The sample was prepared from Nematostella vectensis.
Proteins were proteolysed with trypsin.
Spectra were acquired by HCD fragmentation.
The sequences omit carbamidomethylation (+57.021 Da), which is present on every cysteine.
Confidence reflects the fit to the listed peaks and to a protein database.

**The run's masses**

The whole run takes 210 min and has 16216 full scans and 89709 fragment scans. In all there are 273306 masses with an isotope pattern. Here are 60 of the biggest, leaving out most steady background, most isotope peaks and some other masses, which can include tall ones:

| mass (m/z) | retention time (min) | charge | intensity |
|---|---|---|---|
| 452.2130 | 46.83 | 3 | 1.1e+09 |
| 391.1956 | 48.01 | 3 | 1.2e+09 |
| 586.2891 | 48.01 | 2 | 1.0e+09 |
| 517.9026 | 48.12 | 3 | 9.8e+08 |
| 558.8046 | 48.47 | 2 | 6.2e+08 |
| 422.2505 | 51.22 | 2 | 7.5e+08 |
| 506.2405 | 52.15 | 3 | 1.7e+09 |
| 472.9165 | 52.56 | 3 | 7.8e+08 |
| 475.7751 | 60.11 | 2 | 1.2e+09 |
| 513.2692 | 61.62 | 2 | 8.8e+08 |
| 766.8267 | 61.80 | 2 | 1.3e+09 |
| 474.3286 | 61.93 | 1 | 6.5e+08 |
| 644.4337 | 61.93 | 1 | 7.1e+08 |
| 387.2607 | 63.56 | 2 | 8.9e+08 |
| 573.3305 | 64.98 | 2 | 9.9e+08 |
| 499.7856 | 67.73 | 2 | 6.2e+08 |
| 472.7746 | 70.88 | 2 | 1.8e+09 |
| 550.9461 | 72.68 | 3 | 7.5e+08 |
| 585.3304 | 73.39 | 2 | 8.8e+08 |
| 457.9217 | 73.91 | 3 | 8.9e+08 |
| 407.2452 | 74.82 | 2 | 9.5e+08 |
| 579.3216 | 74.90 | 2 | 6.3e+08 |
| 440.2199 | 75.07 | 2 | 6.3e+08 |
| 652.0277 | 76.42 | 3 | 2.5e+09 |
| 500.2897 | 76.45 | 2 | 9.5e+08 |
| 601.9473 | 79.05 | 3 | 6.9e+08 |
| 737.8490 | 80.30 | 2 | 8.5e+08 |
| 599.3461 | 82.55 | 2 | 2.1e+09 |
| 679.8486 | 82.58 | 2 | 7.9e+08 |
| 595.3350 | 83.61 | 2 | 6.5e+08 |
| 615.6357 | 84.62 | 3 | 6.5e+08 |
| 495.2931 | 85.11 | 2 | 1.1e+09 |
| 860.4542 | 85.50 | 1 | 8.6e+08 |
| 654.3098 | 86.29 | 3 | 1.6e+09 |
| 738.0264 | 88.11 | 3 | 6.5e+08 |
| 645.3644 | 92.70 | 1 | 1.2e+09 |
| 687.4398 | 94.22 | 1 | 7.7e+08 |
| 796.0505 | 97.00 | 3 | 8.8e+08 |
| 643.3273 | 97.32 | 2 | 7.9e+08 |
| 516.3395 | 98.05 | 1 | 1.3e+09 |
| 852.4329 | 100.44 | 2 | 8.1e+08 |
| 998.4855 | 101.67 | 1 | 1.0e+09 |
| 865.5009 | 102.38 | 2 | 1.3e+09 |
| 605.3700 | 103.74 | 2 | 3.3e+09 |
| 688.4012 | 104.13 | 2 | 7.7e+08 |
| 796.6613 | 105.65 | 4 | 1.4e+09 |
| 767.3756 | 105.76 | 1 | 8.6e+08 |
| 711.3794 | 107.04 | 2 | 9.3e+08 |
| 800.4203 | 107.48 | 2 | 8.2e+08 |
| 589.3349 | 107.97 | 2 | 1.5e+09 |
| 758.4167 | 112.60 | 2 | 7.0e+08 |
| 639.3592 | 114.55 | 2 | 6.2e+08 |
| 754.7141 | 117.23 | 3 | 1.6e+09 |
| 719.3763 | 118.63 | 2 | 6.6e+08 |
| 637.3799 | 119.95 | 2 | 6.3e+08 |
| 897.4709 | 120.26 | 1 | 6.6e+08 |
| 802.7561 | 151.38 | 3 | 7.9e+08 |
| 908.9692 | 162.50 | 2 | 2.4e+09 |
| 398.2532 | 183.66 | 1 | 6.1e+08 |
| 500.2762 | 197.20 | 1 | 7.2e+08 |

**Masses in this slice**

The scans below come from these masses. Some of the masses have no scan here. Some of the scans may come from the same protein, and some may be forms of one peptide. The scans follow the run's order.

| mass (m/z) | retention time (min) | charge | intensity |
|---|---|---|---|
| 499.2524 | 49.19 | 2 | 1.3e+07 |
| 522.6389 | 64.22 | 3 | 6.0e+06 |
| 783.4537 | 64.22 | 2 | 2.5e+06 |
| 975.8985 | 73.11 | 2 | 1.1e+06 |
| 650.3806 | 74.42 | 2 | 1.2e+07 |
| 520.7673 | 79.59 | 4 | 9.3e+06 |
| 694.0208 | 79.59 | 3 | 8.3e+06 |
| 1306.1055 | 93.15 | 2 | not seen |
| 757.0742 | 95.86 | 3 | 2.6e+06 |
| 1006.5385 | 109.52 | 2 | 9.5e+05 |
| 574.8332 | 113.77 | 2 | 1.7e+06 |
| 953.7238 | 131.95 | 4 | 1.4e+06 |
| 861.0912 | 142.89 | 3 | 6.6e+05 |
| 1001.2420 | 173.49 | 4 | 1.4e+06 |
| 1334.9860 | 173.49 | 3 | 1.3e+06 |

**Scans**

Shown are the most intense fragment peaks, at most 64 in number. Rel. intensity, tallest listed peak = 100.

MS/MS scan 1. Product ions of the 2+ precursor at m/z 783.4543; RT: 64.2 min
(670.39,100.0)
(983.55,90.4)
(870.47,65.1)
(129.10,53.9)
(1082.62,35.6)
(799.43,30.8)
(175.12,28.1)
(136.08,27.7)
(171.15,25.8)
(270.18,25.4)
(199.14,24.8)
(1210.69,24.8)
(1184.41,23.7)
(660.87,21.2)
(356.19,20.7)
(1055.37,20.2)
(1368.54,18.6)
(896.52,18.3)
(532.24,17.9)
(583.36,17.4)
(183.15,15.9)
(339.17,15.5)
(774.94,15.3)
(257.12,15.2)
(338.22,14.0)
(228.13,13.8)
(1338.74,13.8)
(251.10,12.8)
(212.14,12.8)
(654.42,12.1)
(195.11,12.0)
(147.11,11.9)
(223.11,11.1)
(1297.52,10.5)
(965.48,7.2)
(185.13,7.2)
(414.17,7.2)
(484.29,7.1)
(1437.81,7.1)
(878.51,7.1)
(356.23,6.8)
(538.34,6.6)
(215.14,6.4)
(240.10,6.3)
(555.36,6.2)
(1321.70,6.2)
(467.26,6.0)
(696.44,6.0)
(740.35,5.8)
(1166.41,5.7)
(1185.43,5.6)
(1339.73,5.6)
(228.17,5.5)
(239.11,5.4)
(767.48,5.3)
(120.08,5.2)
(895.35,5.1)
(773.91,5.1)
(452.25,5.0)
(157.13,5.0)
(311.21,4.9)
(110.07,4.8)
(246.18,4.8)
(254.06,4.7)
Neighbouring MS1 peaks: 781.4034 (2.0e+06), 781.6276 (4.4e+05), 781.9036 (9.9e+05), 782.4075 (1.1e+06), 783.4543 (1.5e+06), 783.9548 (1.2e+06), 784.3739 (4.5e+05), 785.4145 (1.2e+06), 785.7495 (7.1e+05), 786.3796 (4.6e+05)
Matched peaks: 175.12 is y1+ +R, 670.39 is y6+, 799.43 is y7+ +E, 870.47 is y8+ +A, 983.55 is y9+ +L, 1082.62 is y10+ +V, 1210.69 is y11+ +Q, 1338.74 is y12+ +Q, 1437.81 is y13+ +V, 228.17 is b2+ +KV, 356.23 is b3+ +Q, 484.29 is b4+ +Q, 583.36 is b5+ +V, 696.44 is b6+ +L, 767.48 is b7+ +A, 896.52 is b8+ +E, 1321.70 is y12-NH3+, 660.87 is y12-H2O++, 338.22 is b3-H2O+, 467.26 is b4-NH3+, 878.51 is b8-H2O+, 555.36 is a5+, 774.94 is p-NH3++, 157.13 is int(LA-CO), 185.13 is int(LA), 228.13 is int(VQ), 257.12 is int(QQ), 270.18 is int(GVL), 356.19 is int(VQQ)
Match: KVQQVLAEPGVLER (99%)
Source protein: Glutathione synthetase (NEMVEDRAFT_v1g130991, A7STC4)

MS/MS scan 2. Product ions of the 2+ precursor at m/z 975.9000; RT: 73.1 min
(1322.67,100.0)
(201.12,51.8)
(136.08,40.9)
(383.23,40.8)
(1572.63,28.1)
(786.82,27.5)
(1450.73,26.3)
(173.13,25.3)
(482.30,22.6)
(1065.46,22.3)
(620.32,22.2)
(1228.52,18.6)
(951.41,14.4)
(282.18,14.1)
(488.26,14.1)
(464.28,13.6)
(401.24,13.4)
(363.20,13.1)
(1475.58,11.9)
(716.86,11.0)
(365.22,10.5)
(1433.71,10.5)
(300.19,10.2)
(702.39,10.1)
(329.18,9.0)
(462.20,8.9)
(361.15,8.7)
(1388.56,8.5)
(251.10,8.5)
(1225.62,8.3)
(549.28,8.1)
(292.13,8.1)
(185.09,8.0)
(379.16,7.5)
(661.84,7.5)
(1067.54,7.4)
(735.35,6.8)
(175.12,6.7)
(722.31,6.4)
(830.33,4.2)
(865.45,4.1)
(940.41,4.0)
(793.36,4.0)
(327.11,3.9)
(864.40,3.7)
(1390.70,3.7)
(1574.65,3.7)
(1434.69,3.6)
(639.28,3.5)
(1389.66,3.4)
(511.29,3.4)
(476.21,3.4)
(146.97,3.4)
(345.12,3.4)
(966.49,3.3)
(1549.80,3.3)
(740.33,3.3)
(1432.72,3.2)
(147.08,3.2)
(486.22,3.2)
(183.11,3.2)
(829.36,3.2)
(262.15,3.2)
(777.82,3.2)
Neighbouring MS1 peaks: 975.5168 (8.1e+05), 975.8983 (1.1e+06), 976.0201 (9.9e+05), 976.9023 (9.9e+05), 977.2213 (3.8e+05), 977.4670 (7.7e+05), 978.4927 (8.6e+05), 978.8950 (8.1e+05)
Matched peaks: 175.12 is y1+ +R, 262.15 is y2+ +S, 363.20 is y3+ +T, 549.28 is y4+ +W, 620.32 is y5+ +A, 735.35 is y6+ +D, 864.40 is y7+ +E, 951.41 is y8+ +S, 1065.46 is y9+ +N, 1228.52 is y10+ +Y, 1388.56 is y11+ +C, 1475.58 is y12+ +S, 1572.63 is y13+ +P, 786.82 is y13++, 830.33 is y14++ +S, 292.13 is b3+ +AGY, 379.16 is b4+ +S, 476.21 is b5+ +P, 777.82 is y13-H2O++, 361.15 is b4-H2O+, 327.11 is int(PSC-H2O), 345.12 is int(PSC), 136.08 is immonium Y
Match: AGYSPSCYNSEDAWTSR (99%)
Source protein: Glutathione synthetase (NEMVEDRAFT_v1g130991, A7STC4)

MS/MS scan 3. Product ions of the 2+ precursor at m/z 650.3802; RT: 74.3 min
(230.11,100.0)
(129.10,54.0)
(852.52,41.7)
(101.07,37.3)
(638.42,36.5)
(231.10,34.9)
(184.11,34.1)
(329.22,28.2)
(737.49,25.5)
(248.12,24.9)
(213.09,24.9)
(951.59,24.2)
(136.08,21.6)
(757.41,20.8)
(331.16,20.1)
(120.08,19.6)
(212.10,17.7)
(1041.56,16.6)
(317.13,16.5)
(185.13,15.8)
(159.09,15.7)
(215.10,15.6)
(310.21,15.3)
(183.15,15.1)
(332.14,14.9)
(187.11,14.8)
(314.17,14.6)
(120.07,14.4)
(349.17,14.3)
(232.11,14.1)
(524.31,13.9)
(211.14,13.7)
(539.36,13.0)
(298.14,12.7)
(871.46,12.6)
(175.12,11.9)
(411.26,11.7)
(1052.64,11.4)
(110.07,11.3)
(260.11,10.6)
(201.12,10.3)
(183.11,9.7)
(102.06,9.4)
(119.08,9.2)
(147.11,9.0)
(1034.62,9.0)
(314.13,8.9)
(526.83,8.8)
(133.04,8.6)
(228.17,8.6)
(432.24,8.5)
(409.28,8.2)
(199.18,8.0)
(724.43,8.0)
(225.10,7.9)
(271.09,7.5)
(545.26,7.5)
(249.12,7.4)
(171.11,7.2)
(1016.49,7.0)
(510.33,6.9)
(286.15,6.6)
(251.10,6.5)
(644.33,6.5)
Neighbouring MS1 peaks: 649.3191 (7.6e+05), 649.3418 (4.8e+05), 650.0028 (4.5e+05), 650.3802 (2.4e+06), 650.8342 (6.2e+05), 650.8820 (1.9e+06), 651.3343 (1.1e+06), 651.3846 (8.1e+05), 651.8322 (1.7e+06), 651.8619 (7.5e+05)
Matched peaks: 120.07 is y1+ +T, 248.12 is y2+ +Q, 349.17 is y3+ +T, 228.17 is b2+ +KV, 329.22 is b3+ +T, 539.36 is b5+ +PI, 638.42 is b6+ +V, 737.49 is b7+ +V, 852.52 is b8+ +D, 951.59 is b9+ +V, 1052.64 is b10+ +T, 526.83 is b10++, 102.06 is y1-H2O+, 230.11 is y2-H2O+, 231.10 is y2-NH3+, 331.16 is y3-H2O+, 332.14 is y3-NH3+, 545.26 is y5-H2O+, 644.33 is y6-H2O+, 211.14 is b2-NH3+, 1034.62 is b10-H2O+, 183.11 is int(VT-H2O), 187.11 is int(VD-CO), 201.12 is int(VT), 215.10 is int(VD), 310.21 is int(PIV), 314.17 is int(VVD), 409.28 is int(PIVV), 411.26 is int(VTPI), 524.31 is int(PIVVD), 101.07 is immonium Q
Match: KVTPIVVDVTQT (99%)
Source protein: Proteasome subunit beta (NEMVEDRAFT_v1g127396, A7SQB6)

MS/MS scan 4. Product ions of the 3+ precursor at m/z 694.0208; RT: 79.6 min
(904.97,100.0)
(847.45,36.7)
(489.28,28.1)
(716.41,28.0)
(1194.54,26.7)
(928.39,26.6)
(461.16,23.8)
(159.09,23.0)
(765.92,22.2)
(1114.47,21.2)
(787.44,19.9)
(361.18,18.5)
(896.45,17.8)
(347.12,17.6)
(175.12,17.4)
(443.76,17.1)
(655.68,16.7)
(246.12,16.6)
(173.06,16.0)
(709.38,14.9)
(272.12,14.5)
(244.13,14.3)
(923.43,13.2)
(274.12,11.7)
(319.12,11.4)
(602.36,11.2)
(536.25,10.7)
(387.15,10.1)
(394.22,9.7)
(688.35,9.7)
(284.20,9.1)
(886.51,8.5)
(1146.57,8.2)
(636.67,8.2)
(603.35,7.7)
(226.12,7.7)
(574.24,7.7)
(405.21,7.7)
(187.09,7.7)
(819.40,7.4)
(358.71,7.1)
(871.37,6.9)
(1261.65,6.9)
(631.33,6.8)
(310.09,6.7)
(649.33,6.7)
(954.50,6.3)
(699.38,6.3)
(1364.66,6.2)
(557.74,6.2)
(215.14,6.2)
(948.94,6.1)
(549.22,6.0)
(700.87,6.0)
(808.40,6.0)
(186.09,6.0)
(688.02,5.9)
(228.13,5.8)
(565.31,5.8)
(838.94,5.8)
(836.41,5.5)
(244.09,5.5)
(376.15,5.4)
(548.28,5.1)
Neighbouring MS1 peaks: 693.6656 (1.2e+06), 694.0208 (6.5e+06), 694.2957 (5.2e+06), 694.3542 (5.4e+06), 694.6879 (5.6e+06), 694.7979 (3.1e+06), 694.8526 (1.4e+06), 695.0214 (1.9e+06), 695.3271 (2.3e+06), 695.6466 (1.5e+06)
Matched peaks: 175.12 is y1+ +R, 361.18 is y3+ +GE, 489.28 is y4+ +K, 602.36 is y5+ +L, 716.41 is y6+ +N, 358.71 is y6++, 787.44 is y7+ +A, 394.22 is y7++, 886.51 is y8+ +V, 443.76 is y8++, 1261.65 is y11+ +PYD, 631.33 is y11++, 709.38 is y12++ +R, 765.92 is y13++ +I, 847.45 is y14++ +Y, 904.97 is y15++ +D, 954.50 is y16++ +V, 636.67 is y16+++, 655.68 is y17+++ +G, 173.06 is b2+ +DG, 272.12 is b3+ +V, 387.15 is b4+ +D, 819.40 is b7+ +YIR, 1194.54 is b10+ +PYD, 1364.66 is b12+ +VA, 699.38 is y6-NH3+, 700.87 is y12-NH3++, 838.94 is y14-NH3++, 896.45 is y15-NH3++, 244.13 is a3+, 688.02 is p-H2O+++, 688.35 is p-NH3+++, 186.09 is int(AN), 228.13 is int(NL), 376.15 is int(PYD), 548.28 is int(DYIR)
Match: DGVDYIRPYDVANLKGER (99%)
Source protein: Proteasome subunit beta (NEMVEDRAFT_v1g127396, A7SQB6)

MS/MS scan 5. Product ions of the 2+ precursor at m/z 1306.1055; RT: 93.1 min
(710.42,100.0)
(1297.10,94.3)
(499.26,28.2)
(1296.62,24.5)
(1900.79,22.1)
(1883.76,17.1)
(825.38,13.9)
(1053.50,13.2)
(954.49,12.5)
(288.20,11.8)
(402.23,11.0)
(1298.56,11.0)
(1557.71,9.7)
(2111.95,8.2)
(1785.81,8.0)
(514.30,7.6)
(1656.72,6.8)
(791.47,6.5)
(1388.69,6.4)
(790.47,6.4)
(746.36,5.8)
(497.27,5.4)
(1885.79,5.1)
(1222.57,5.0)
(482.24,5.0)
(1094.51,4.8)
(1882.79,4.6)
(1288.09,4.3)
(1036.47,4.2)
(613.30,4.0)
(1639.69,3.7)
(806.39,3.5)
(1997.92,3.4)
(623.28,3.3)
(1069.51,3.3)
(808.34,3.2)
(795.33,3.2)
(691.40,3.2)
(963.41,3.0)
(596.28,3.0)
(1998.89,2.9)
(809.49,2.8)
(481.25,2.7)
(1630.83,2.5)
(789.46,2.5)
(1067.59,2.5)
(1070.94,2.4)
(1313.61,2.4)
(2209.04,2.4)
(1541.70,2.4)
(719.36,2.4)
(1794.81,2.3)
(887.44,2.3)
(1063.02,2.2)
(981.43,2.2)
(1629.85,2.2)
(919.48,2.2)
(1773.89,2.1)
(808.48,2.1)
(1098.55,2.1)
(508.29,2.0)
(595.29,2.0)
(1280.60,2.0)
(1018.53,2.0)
Matched peaks: none
Match: no reliable match

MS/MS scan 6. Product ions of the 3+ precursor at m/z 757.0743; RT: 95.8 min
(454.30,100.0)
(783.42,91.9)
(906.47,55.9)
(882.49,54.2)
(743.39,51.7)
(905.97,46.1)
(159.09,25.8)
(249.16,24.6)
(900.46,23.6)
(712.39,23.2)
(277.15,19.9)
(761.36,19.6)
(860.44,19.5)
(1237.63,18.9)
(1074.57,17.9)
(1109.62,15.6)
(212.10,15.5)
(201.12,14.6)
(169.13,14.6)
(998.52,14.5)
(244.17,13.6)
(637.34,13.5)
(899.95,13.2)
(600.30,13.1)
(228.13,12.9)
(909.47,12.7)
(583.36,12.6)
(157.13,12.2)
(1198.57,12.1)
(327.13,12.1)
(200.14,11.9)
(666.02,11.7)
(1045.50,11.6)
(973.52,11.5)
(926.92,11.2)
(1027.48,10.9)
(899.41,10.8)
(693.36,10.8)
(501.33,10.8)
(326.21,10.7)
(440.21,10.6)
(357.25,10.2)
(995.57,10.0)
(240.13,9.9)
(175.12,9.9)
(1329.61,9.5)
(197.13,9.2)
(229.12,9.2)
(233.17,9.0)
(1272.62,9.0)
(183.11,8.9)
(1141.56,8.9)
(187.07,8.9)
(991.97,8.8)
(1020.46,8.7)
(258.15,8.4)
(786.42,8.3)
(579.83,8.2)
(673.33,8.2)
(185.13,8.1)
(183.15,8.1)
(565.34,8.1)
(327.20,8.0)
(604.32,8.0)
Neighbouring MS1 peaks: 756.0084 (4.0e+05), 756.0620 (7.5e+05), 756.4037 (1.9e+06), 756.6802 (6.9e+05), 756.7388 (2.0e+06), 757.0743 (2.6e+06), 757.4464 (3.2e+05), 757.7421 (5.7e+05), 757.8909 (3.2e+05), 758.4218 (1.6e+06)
Matched peaks: 357.25 is y3+ +PIK, 454.30 is y4+ +P, 712.39 is y6+ +EE, 783.42 is y7+ +A, 882.49 is y8+ +V, 995.57 is y9+ +L, 1109.62 is y10+ +N, 258.15 is b2+ +EK, 600.30 is b5+ +EVN, 1045.50 is b9+, 1272.62 is b11+ +IN, 693.36 is b12++ +L, 565.34 is y5-H2O+, 240.13 is b2-H2O+, 1027.48 is b9-H2O+, 1141.56 is b10-NH3+, 327.20 is int(NLV), 440.21 is int(EVNP), 673.33 is int(PNFSIN)
Match: EKEVNPNFSINLVAEEPPIK with an M+2 precursor (99%)
Source protein: Complex I-13kD-A (NEMVEDRAFT_v1g90763, A7RRE7)

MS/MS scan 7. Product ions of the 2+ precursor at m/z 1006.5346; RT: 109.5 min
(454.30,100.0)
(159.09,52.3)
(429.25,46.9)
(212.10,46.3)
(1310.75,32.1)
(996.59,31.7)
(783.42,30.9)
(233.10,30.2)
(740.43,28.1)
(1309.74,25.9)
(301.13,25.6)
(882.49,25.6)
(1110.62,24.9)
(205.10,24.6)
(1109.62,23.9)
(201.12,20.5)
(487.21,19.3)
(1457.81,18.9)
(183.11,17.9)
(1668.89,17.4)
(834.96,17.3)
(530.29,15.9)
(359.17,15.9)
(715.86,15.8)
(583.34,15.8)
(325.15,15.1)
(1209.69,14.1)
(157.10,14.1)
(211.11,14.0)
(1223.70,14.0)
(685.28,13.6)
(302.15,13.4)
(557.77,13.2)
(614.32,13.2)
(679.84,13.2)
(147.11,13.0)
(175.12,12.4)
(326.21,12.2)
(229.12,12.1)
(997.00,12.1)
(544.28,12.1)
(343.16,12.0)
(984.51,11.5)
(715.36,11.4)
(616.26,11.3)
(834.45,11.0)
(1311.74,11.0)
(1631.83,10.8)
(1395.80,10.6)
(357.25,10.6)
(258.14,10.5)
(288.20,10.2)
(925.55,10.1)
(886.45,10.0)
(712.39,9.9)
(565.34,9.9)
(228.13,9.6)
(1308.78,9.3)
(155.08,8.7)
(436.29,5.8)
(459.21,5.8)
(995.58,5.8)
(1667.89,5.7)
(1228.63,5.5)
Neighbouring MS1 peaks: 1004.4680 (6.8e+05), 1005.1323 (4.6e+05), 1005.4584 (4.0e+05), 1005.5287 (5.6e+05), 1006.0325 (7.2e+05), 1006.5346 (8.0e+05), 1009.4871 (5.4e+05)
Matched peaks: 147.11 is y1+ +K, 357.25 is y3+ +PI, 454.30 is y4+ +P, 583.34 is y5+ +E, 712.39 is y6+ +E, 783.42 is y7+ +A, 882.49 is y8+ +V, 995.58 is y9+ +L, 1109.62 is y10+ +N, 1309.74 is y12+ +SI, 1667.89 is y15+ +PNF, 834.45 is y15++, 229.12 is b2+ +EV, 343.16 is b3+ +N, 436.29 is y4-H2O+, 565.34 is y5-H2O+, 211.11 is b2-H2O+, 325.15 is b3-H2O+, 201.12 is a2+, 359.17 is int(PNF), 834.96 is y15++ M+1, 996.59 is y9+ M+1, 1110.62 is y10+ M+1, 1310.75 is y12+ M+1, 1668.89 is y15+ M+1
Match: EVNPNFSINLVAEEPPIK with an M+2 precursor (95%)
Source protein: Complex I-13kD-A (NEMVEDRAFT_v1g90763, A7RRE7)

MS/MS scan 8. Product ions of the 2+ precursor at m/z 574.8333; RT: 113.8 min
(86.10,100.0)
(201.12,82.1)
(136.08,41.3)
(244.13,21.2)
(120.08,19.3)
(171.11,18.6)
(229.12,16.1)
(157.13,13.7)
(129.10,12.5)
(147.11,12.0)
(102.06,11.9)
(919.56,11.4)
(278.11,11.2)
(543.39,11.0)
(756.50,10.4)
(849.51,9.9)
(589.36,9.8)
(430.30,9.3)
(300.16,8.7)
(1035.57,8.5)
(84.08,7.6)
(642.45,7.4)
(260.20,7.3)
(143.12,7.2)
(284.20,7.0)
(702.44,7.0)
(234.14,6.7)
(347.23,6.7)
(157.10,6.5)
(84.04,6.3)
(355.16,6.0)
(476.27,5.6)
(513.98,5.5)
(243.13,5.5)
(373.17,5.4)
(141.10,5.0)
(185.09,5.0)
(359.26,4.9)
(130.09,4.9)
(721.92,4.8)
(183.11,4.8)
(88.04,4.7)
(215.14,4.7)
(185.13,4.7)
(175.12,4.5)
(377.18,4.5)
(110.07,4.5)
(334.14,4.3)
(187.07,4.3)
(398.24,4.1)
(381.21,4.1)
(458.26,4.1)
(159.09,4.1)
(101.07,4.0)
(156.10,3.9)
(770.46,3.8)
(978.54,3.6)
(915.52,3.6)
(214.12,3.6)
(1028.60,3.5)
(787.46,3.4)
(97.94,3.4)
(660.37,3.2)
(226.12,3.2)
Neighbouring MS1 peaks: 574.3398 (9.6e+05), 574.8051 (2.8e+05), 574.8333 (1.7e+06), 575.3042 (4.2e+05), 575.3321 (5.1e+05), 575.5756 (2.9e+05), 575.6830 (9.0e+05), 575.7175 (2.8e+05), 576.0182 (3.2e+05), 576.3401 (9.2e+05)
Matched peaks: 147.11 is y1+ +K, 234.14 is y2+ +S, 347.23 is y3+ +L, 476.27 is y4+ +E, 589.36 is y5+ +L, 702.44 is y6+ +L, 849.51 is y7+ +F, 1035.57 is y9+ +GE, 171.11 is b2+ +LG, 300.16 is b3+ +E, 915.52 is b8+, 129.10 is y1-H2O+, 130.09 is y1-NH3+, 458.26 is y4-H2O+, 143.12 is a2+, 334.14 is int(GEF), 84.04 is immonium E-H2O, 84.08 is immonium K-NH3, 86.10 is immonium L/I, 102.06 is immonium E, 120.08 is immonium F
Match: LGEFLLELSK (99%)
Source protein: Vacuolar protein sorting-associated protein 16 homolog (NEMVEDRAFT_v1g228040, A7RHU4)

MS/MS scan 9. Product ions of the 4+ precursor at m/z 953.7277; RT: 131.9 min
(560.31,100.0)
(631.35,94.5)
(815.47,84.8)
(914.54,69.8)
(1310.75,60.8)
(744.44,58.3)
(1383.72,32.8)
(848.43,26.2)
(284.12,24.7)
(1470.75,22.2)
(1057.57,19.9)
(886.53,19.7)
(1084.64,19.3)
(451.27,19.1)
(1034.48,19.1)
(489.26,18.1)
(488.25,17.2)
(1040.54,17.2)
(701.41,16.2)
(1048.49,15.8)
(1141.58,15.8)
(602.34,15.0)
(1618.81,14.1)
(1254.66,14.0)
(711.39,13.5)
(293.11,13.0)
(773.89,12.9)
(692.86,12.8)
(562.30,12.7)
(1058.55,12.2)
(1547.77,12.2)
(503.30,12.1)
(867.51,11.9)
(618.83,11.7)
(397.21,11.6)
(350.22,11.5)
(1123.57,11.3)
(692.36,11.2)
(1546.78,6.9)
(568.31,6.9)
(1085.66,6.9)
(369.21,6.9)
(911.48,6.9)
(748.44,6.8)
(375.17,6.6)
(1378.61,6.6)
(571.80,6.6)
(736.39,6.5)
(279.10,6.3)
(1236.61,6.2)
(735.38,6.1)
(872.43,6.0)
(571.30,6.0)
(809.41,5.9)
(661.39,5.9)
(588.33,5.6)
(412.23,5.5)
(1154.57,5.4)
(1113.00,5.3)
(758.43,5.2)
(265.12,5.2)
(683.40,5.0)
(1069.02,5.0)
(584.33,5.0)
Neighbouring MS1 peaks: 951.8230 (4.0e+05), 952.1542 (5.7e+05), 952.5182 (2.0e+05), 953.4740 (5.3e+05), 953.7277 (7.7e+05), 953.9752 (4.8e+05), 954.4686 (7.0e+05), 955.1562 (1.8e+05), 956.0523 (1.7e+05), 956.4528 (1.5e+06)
Matched peaks: 503.30 is y4+, 560.31 is y5+ +G, 631.35 is y6+ +A, 744.44 is y7+ +I, 815.47 is y8+ +A, 914.54 is y9+ +V, 1084.64 is y11+ +GI, 1310.75 is y13+ +PE, 1470.75 is y14+ +C, 350.22 is b3+ +VHL, 451.27 is b4+ +T, 661.39 is b6+ +PL, 748.44 is b7+ +S, 1040.54 is b9+ +YE, 1141.58 is b10+ +T, 571.30 is b10++, 1254.66 is b11+ +L, 1383.72 is b12+ +E, 692.36 is b12++, 1546.78 is b13+ +Y, 773.89 is b13++, 809.41 is b14++ +A, 1123.57 is b10-H2O+, 562.30 is b10-H2O++, 618.83 is b11-H2O++, 872.43 is b16-H2O++, 265.12 is int(YE-CO), 284.12 is int(PEG), 293.11 is int(YE), 397.21 is int(PEGI), 571.80 is b10++ M+1, 692.86 is b12++ M+1
Match: VHLTPLSYETLEYASGFSSEQCPEGIVAIAGNTLR with an M+2 precursor (98%)
Source protein: Splicing factor 3B subunit 3 (NEMVEDRAFT_v1g238290, A7RHF3)

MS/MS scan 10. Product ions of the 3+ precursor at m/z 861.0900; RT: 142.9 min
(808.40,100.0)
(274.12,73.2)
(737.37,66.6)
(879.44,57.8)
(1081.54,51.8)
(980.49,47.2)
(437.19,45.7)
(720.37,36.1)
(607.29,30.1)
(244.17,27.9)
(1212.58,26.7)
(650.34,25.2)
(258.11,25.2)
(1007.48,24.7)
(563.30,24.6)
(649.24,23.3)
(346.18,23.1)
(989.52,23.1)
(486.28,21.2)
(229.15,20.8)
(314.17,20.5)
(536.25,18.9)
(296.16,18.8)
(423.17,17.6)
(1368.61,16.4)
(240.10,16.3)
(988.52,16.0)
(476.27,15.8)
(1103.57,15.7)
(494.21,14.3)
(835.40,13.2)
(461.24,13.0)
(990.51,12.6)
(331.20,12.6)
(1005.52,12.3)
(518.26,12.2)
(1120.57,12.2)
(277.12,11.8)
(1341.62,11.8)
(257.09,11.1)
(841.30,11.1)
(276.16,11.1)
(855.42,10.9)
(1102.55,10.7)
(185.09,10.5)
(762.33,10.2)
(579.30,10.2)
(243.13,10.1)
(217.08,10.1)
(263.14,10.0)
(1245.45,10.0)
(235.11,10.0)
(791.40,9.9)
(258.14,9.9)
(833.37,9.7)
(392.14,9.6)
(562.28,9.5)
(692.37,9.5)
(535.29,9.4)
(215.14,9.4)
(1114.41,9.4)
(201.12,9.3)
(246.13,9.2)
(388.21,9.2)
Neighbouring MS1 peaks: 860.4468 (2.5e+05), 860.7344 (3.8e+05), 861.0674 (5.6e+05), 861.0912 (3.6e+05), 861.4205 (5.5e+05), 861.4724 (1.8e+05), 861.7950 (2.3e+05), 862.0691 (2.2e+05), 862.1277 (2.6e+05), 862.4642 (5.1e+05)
Matched peaks: 244.17 is y2+ +PK, 331.20 is y3+ +S, 388.21 is y4+ +G, 535.29 is y5+ +F, 791.40 is y7+ +QQ, 1007.48 is y9+ +SE, 1120.57 is y10+ +L, 243.13 is b2+ +EL, 314.17 is b3+ +A, 855.42 is b9+, 518.26 is y5-NH3+, 1102.55 is y10-H2O+, 296.16 is b3-H2O+, 215.14 is a2+, 1103.57 is y10-H2O+ M+1
Match: ELAAQAAAEFLSEELSEQQFGSPK with an M+1 precursor (90%)
Source protein: Splicing factor 3B subunit 3 (NEMVEDRAFT_v1g238290, A7RHF3)

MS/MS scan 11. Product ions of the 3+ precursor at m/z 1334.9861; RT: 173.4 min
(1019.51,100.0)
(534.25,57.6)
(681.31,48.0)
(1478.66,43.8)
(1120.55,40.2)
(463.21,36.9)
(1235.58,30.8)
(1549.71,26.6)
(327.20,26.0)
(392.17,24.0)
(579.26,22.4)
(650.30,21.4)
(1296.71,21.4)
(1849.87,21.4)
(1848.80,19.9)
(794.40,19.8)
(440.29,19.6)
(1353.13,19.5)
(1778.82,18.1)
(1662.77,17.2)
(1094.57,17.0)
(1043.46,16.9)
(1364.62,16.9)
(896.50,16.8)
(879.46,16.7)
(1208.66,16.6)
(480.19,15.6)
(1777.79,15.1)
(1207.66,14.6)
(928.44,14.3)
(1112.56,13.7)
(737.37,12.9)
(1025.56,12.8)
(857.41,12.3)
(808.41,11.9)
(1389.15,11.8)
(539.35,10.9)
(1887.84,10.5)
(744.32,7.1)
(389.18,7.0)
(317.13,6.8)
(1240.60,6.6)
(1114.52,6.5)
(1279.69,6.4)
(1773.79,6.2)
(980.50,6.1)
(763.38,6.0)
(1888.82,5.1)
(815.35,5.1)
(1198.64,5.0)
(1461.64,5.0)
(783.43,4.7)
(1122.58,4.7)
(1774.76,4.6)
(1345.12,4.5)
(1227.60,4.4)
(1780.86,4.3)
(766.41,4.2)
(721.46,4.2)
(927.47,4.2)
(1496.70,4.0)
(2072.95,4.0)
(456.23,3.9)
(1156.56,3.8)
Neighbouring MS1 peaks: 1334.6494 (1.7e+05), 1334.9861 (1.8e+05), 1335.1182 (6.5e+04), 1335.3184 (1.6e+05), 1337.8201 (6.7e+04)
Matched peaks: 392.17 is y3+ +CGR, 463.21 is y4+ +A, 534.25 is y5+ +A, 681.31 is y6+ +F, 794.40 is y7+ +L, 1019.51 is y9+ +PQ, 1120.55 is y10+ +T, 1235.58 is y11+ +D, 1364.62 is y12+ +E, 1478.66 is y13+ +N, 1549.71 is y14+ +A, 1662.77 is y15+ +L, 1777.79 is y16+ +D, 1353.13 is y24++, 327.20 is b3+ +NLV, 440.29 is b4+ +L, 539.35 is b5+ +V, 783.43 is b7+ +DE, 896.50 is b8+ +L, 1025.56 is b9+ +E, 1112.56 is b10+ +S, 1296.71 is b12+ +LA, 389.18 is y7-NH3++, 1461.64 is y13-NH3+, 2072.95 is y19-NH3+, 766.41 is b7-NH3+, 1094.57 is b10-H2O+, 1207.66 is b11-H2O+, 1208.66 is b11-NH3+, 1279.69 is b12-NH3+, 456.23 is int(PIMN), 744.32 is int(PIMNCQ)
Match: NLVLVDELESLAPIMNCQIADLANEDTPQLFAACGR with an M+2 precursor (90%)
Source protein: Splicing factor 3B subunit 3 (NEMVEDRAFT_v1g238290, A7RHF3)

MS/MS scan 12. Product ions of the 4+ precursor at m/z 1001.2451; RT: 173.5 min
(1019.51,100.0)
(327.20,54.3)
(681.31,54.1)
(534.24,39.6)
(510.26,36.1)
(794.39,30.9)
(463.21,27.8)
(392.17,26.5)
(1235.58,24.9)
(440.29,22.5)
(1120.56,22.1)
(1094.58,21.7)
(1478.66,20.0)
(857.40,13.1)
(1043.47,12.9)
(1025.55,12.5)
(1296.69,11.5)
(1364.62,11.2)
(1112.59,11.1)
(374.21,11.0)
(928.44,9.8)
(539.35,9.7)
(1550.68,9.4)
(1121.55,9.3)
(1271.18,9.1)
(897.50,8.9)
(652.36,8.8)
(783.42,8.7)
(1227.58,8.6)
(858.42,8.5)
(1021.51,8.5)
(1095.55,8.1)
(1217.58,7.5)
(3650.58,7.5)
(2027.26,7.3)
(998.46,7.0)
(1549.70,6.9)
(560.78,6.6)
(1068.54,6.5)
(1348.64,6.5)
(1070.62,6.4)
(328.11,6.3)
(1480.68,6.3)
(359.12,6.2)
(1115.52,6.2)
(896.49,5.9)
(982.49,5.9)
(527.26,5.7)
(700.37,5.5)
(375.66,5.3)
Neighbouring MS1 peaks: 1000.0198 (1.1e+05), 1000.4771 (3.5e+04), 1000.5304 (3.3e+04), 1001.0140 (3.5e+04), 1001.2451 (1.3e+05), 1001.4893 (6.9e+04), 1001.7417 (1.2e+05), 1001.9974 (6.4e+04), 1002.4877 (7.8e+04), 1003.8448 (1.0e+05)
Matched peaks: 392.17 is y3+ +CGR, 463.21 is y4+ +A, 534.24 is y5+ +A, 681.31 is y6+ +F, 794.39 is y7+ +L, 1019.51 is y9+ +PQ, 510.26 is y9++, 1120.56 is y10+ +T, 560.78 is y10++, 1235.58 is y11+ +D, 1364.62 is y12+ +E, 1478.66 is y13+ +N, 1549.70 is y14+ +A, 327.20 is b3+ +NLV, 440.29 is b4+ +L, 539.35 is b5+ +V, 783.42 is b7+ +DE, 1025.55 is b9+ +LE, 1112.59 is b10+ +S, 1296.69 is b12+ +LA, 1217.58 is y11-H2O+, 1094.58 is b10-H2O+, 1095.55 is b10-NH3+, 359.12 is int(NED)
Match: NLVLVDELESLAPIMNCQIADLANEDTPQLFAACGR with an M+1 precursor (95%)
Source protein: Splicing factor 3B subunit 3 (NEMVEDRAFT_v1g238290, A7RHF3)

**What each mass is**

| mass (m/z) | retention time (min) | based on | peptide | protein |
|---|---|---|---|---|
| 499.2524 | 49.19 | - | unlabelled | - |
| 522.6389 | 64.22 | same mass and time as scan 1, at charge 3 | KVQQVLAEPGVLER | Glutathione synthetase (A7STC4) |
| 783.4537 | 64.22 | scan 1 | KVQQVLAEPGVLER | Glutathione synthetase (A7STC4) |
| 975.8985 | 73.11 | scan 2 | AGYSPSCYNSEDAWTSR | Glutathione synthetase (A7STC4) |
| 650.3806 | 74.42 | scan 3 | KVTPIVVDVTQT | Proteasome subunit beta (A7SQB6) |
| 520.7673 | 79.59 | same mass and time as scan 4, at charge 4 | DGVDYIRPYDVANLKGER | Proteasome subunit beta (A7SQB6) |
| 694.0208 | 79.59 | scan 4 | DGVDYIRPYDVANLKGER | Proteasome subunit beta (A7SQB6) |
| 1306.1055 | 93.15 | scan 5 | unlabelled | - |
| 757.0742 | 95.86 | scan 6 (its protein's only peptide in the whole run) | EKEVNPNFSINLVAEEPPIK with an M+2 precursor | Complex I-13kD-A (A7RRE7) (rests on one peptide) |
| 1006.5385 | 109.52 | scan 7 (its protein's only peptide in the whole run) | EVNPNFSINLVAEEPPIK with an M+2 precursor | Complex I-13kD-A (A7RRE7) (rests on one peptide) |
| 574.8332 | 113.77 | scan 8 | LGEFLLELSK | Vacuolar protein sorting-associated protein 16 homolog (A7RHU4) |
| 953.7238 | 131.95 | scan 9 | VHLTPLSYETLEYASGFSSEQCPEGIVAIAGNTLR with an M+2 precursor | Splicing factor 3B subunit 3 (A7RHF3) |
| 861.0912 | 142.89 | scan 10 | ELAAQAAAEFLSEELSEQQFGSPK with an M+1 precursor | Splicing factor 3B subunit 3 (A7RHF3) |
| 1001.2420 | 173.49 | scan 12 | NLVLVDELESLAPIMNCQIADLANEDTPQLFAACGR with an M+1 precursor | Splicing factor 3B subunit 3 (A7RHF3) |
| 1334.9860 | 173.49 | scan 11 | NLVLVDELESLAPIMNCQIADLANEDTPQLFAACGR with an M+2 precursor | Splicing factor 3B subunit 3 (A7RHF3) |

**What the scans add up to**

- Scans 1 and 2: 2 peptides of Glutathione synthetase (NEMVEDRAFT_v1g130991, A7STC4). These scans cover residues 277-293 and 316-329 of its 362 residues.
- Scans 3 and 4: 2 peptides of Proteasome subunit beta (NEMVEDRAFT_v1g127396, A7SQB6). These scans cover residues 197-214 and 231-242 of its 249 residues.
- Scans 6 and 7: 2 peptides of Complex I-13kD-A (NEMVEDRAFT_v1g90763, A7RRE7). These scans cover residues 31-50 of its 95 residues.
- Scans 9, 10, 11 and 12: 3 peptides of Splicing factor 3B subunit 3 (NEMVEDRAFT_v1g238290, A7RHF3). These scans cover residues 394-429, 696-730 and 800-823 of its 1171 residues.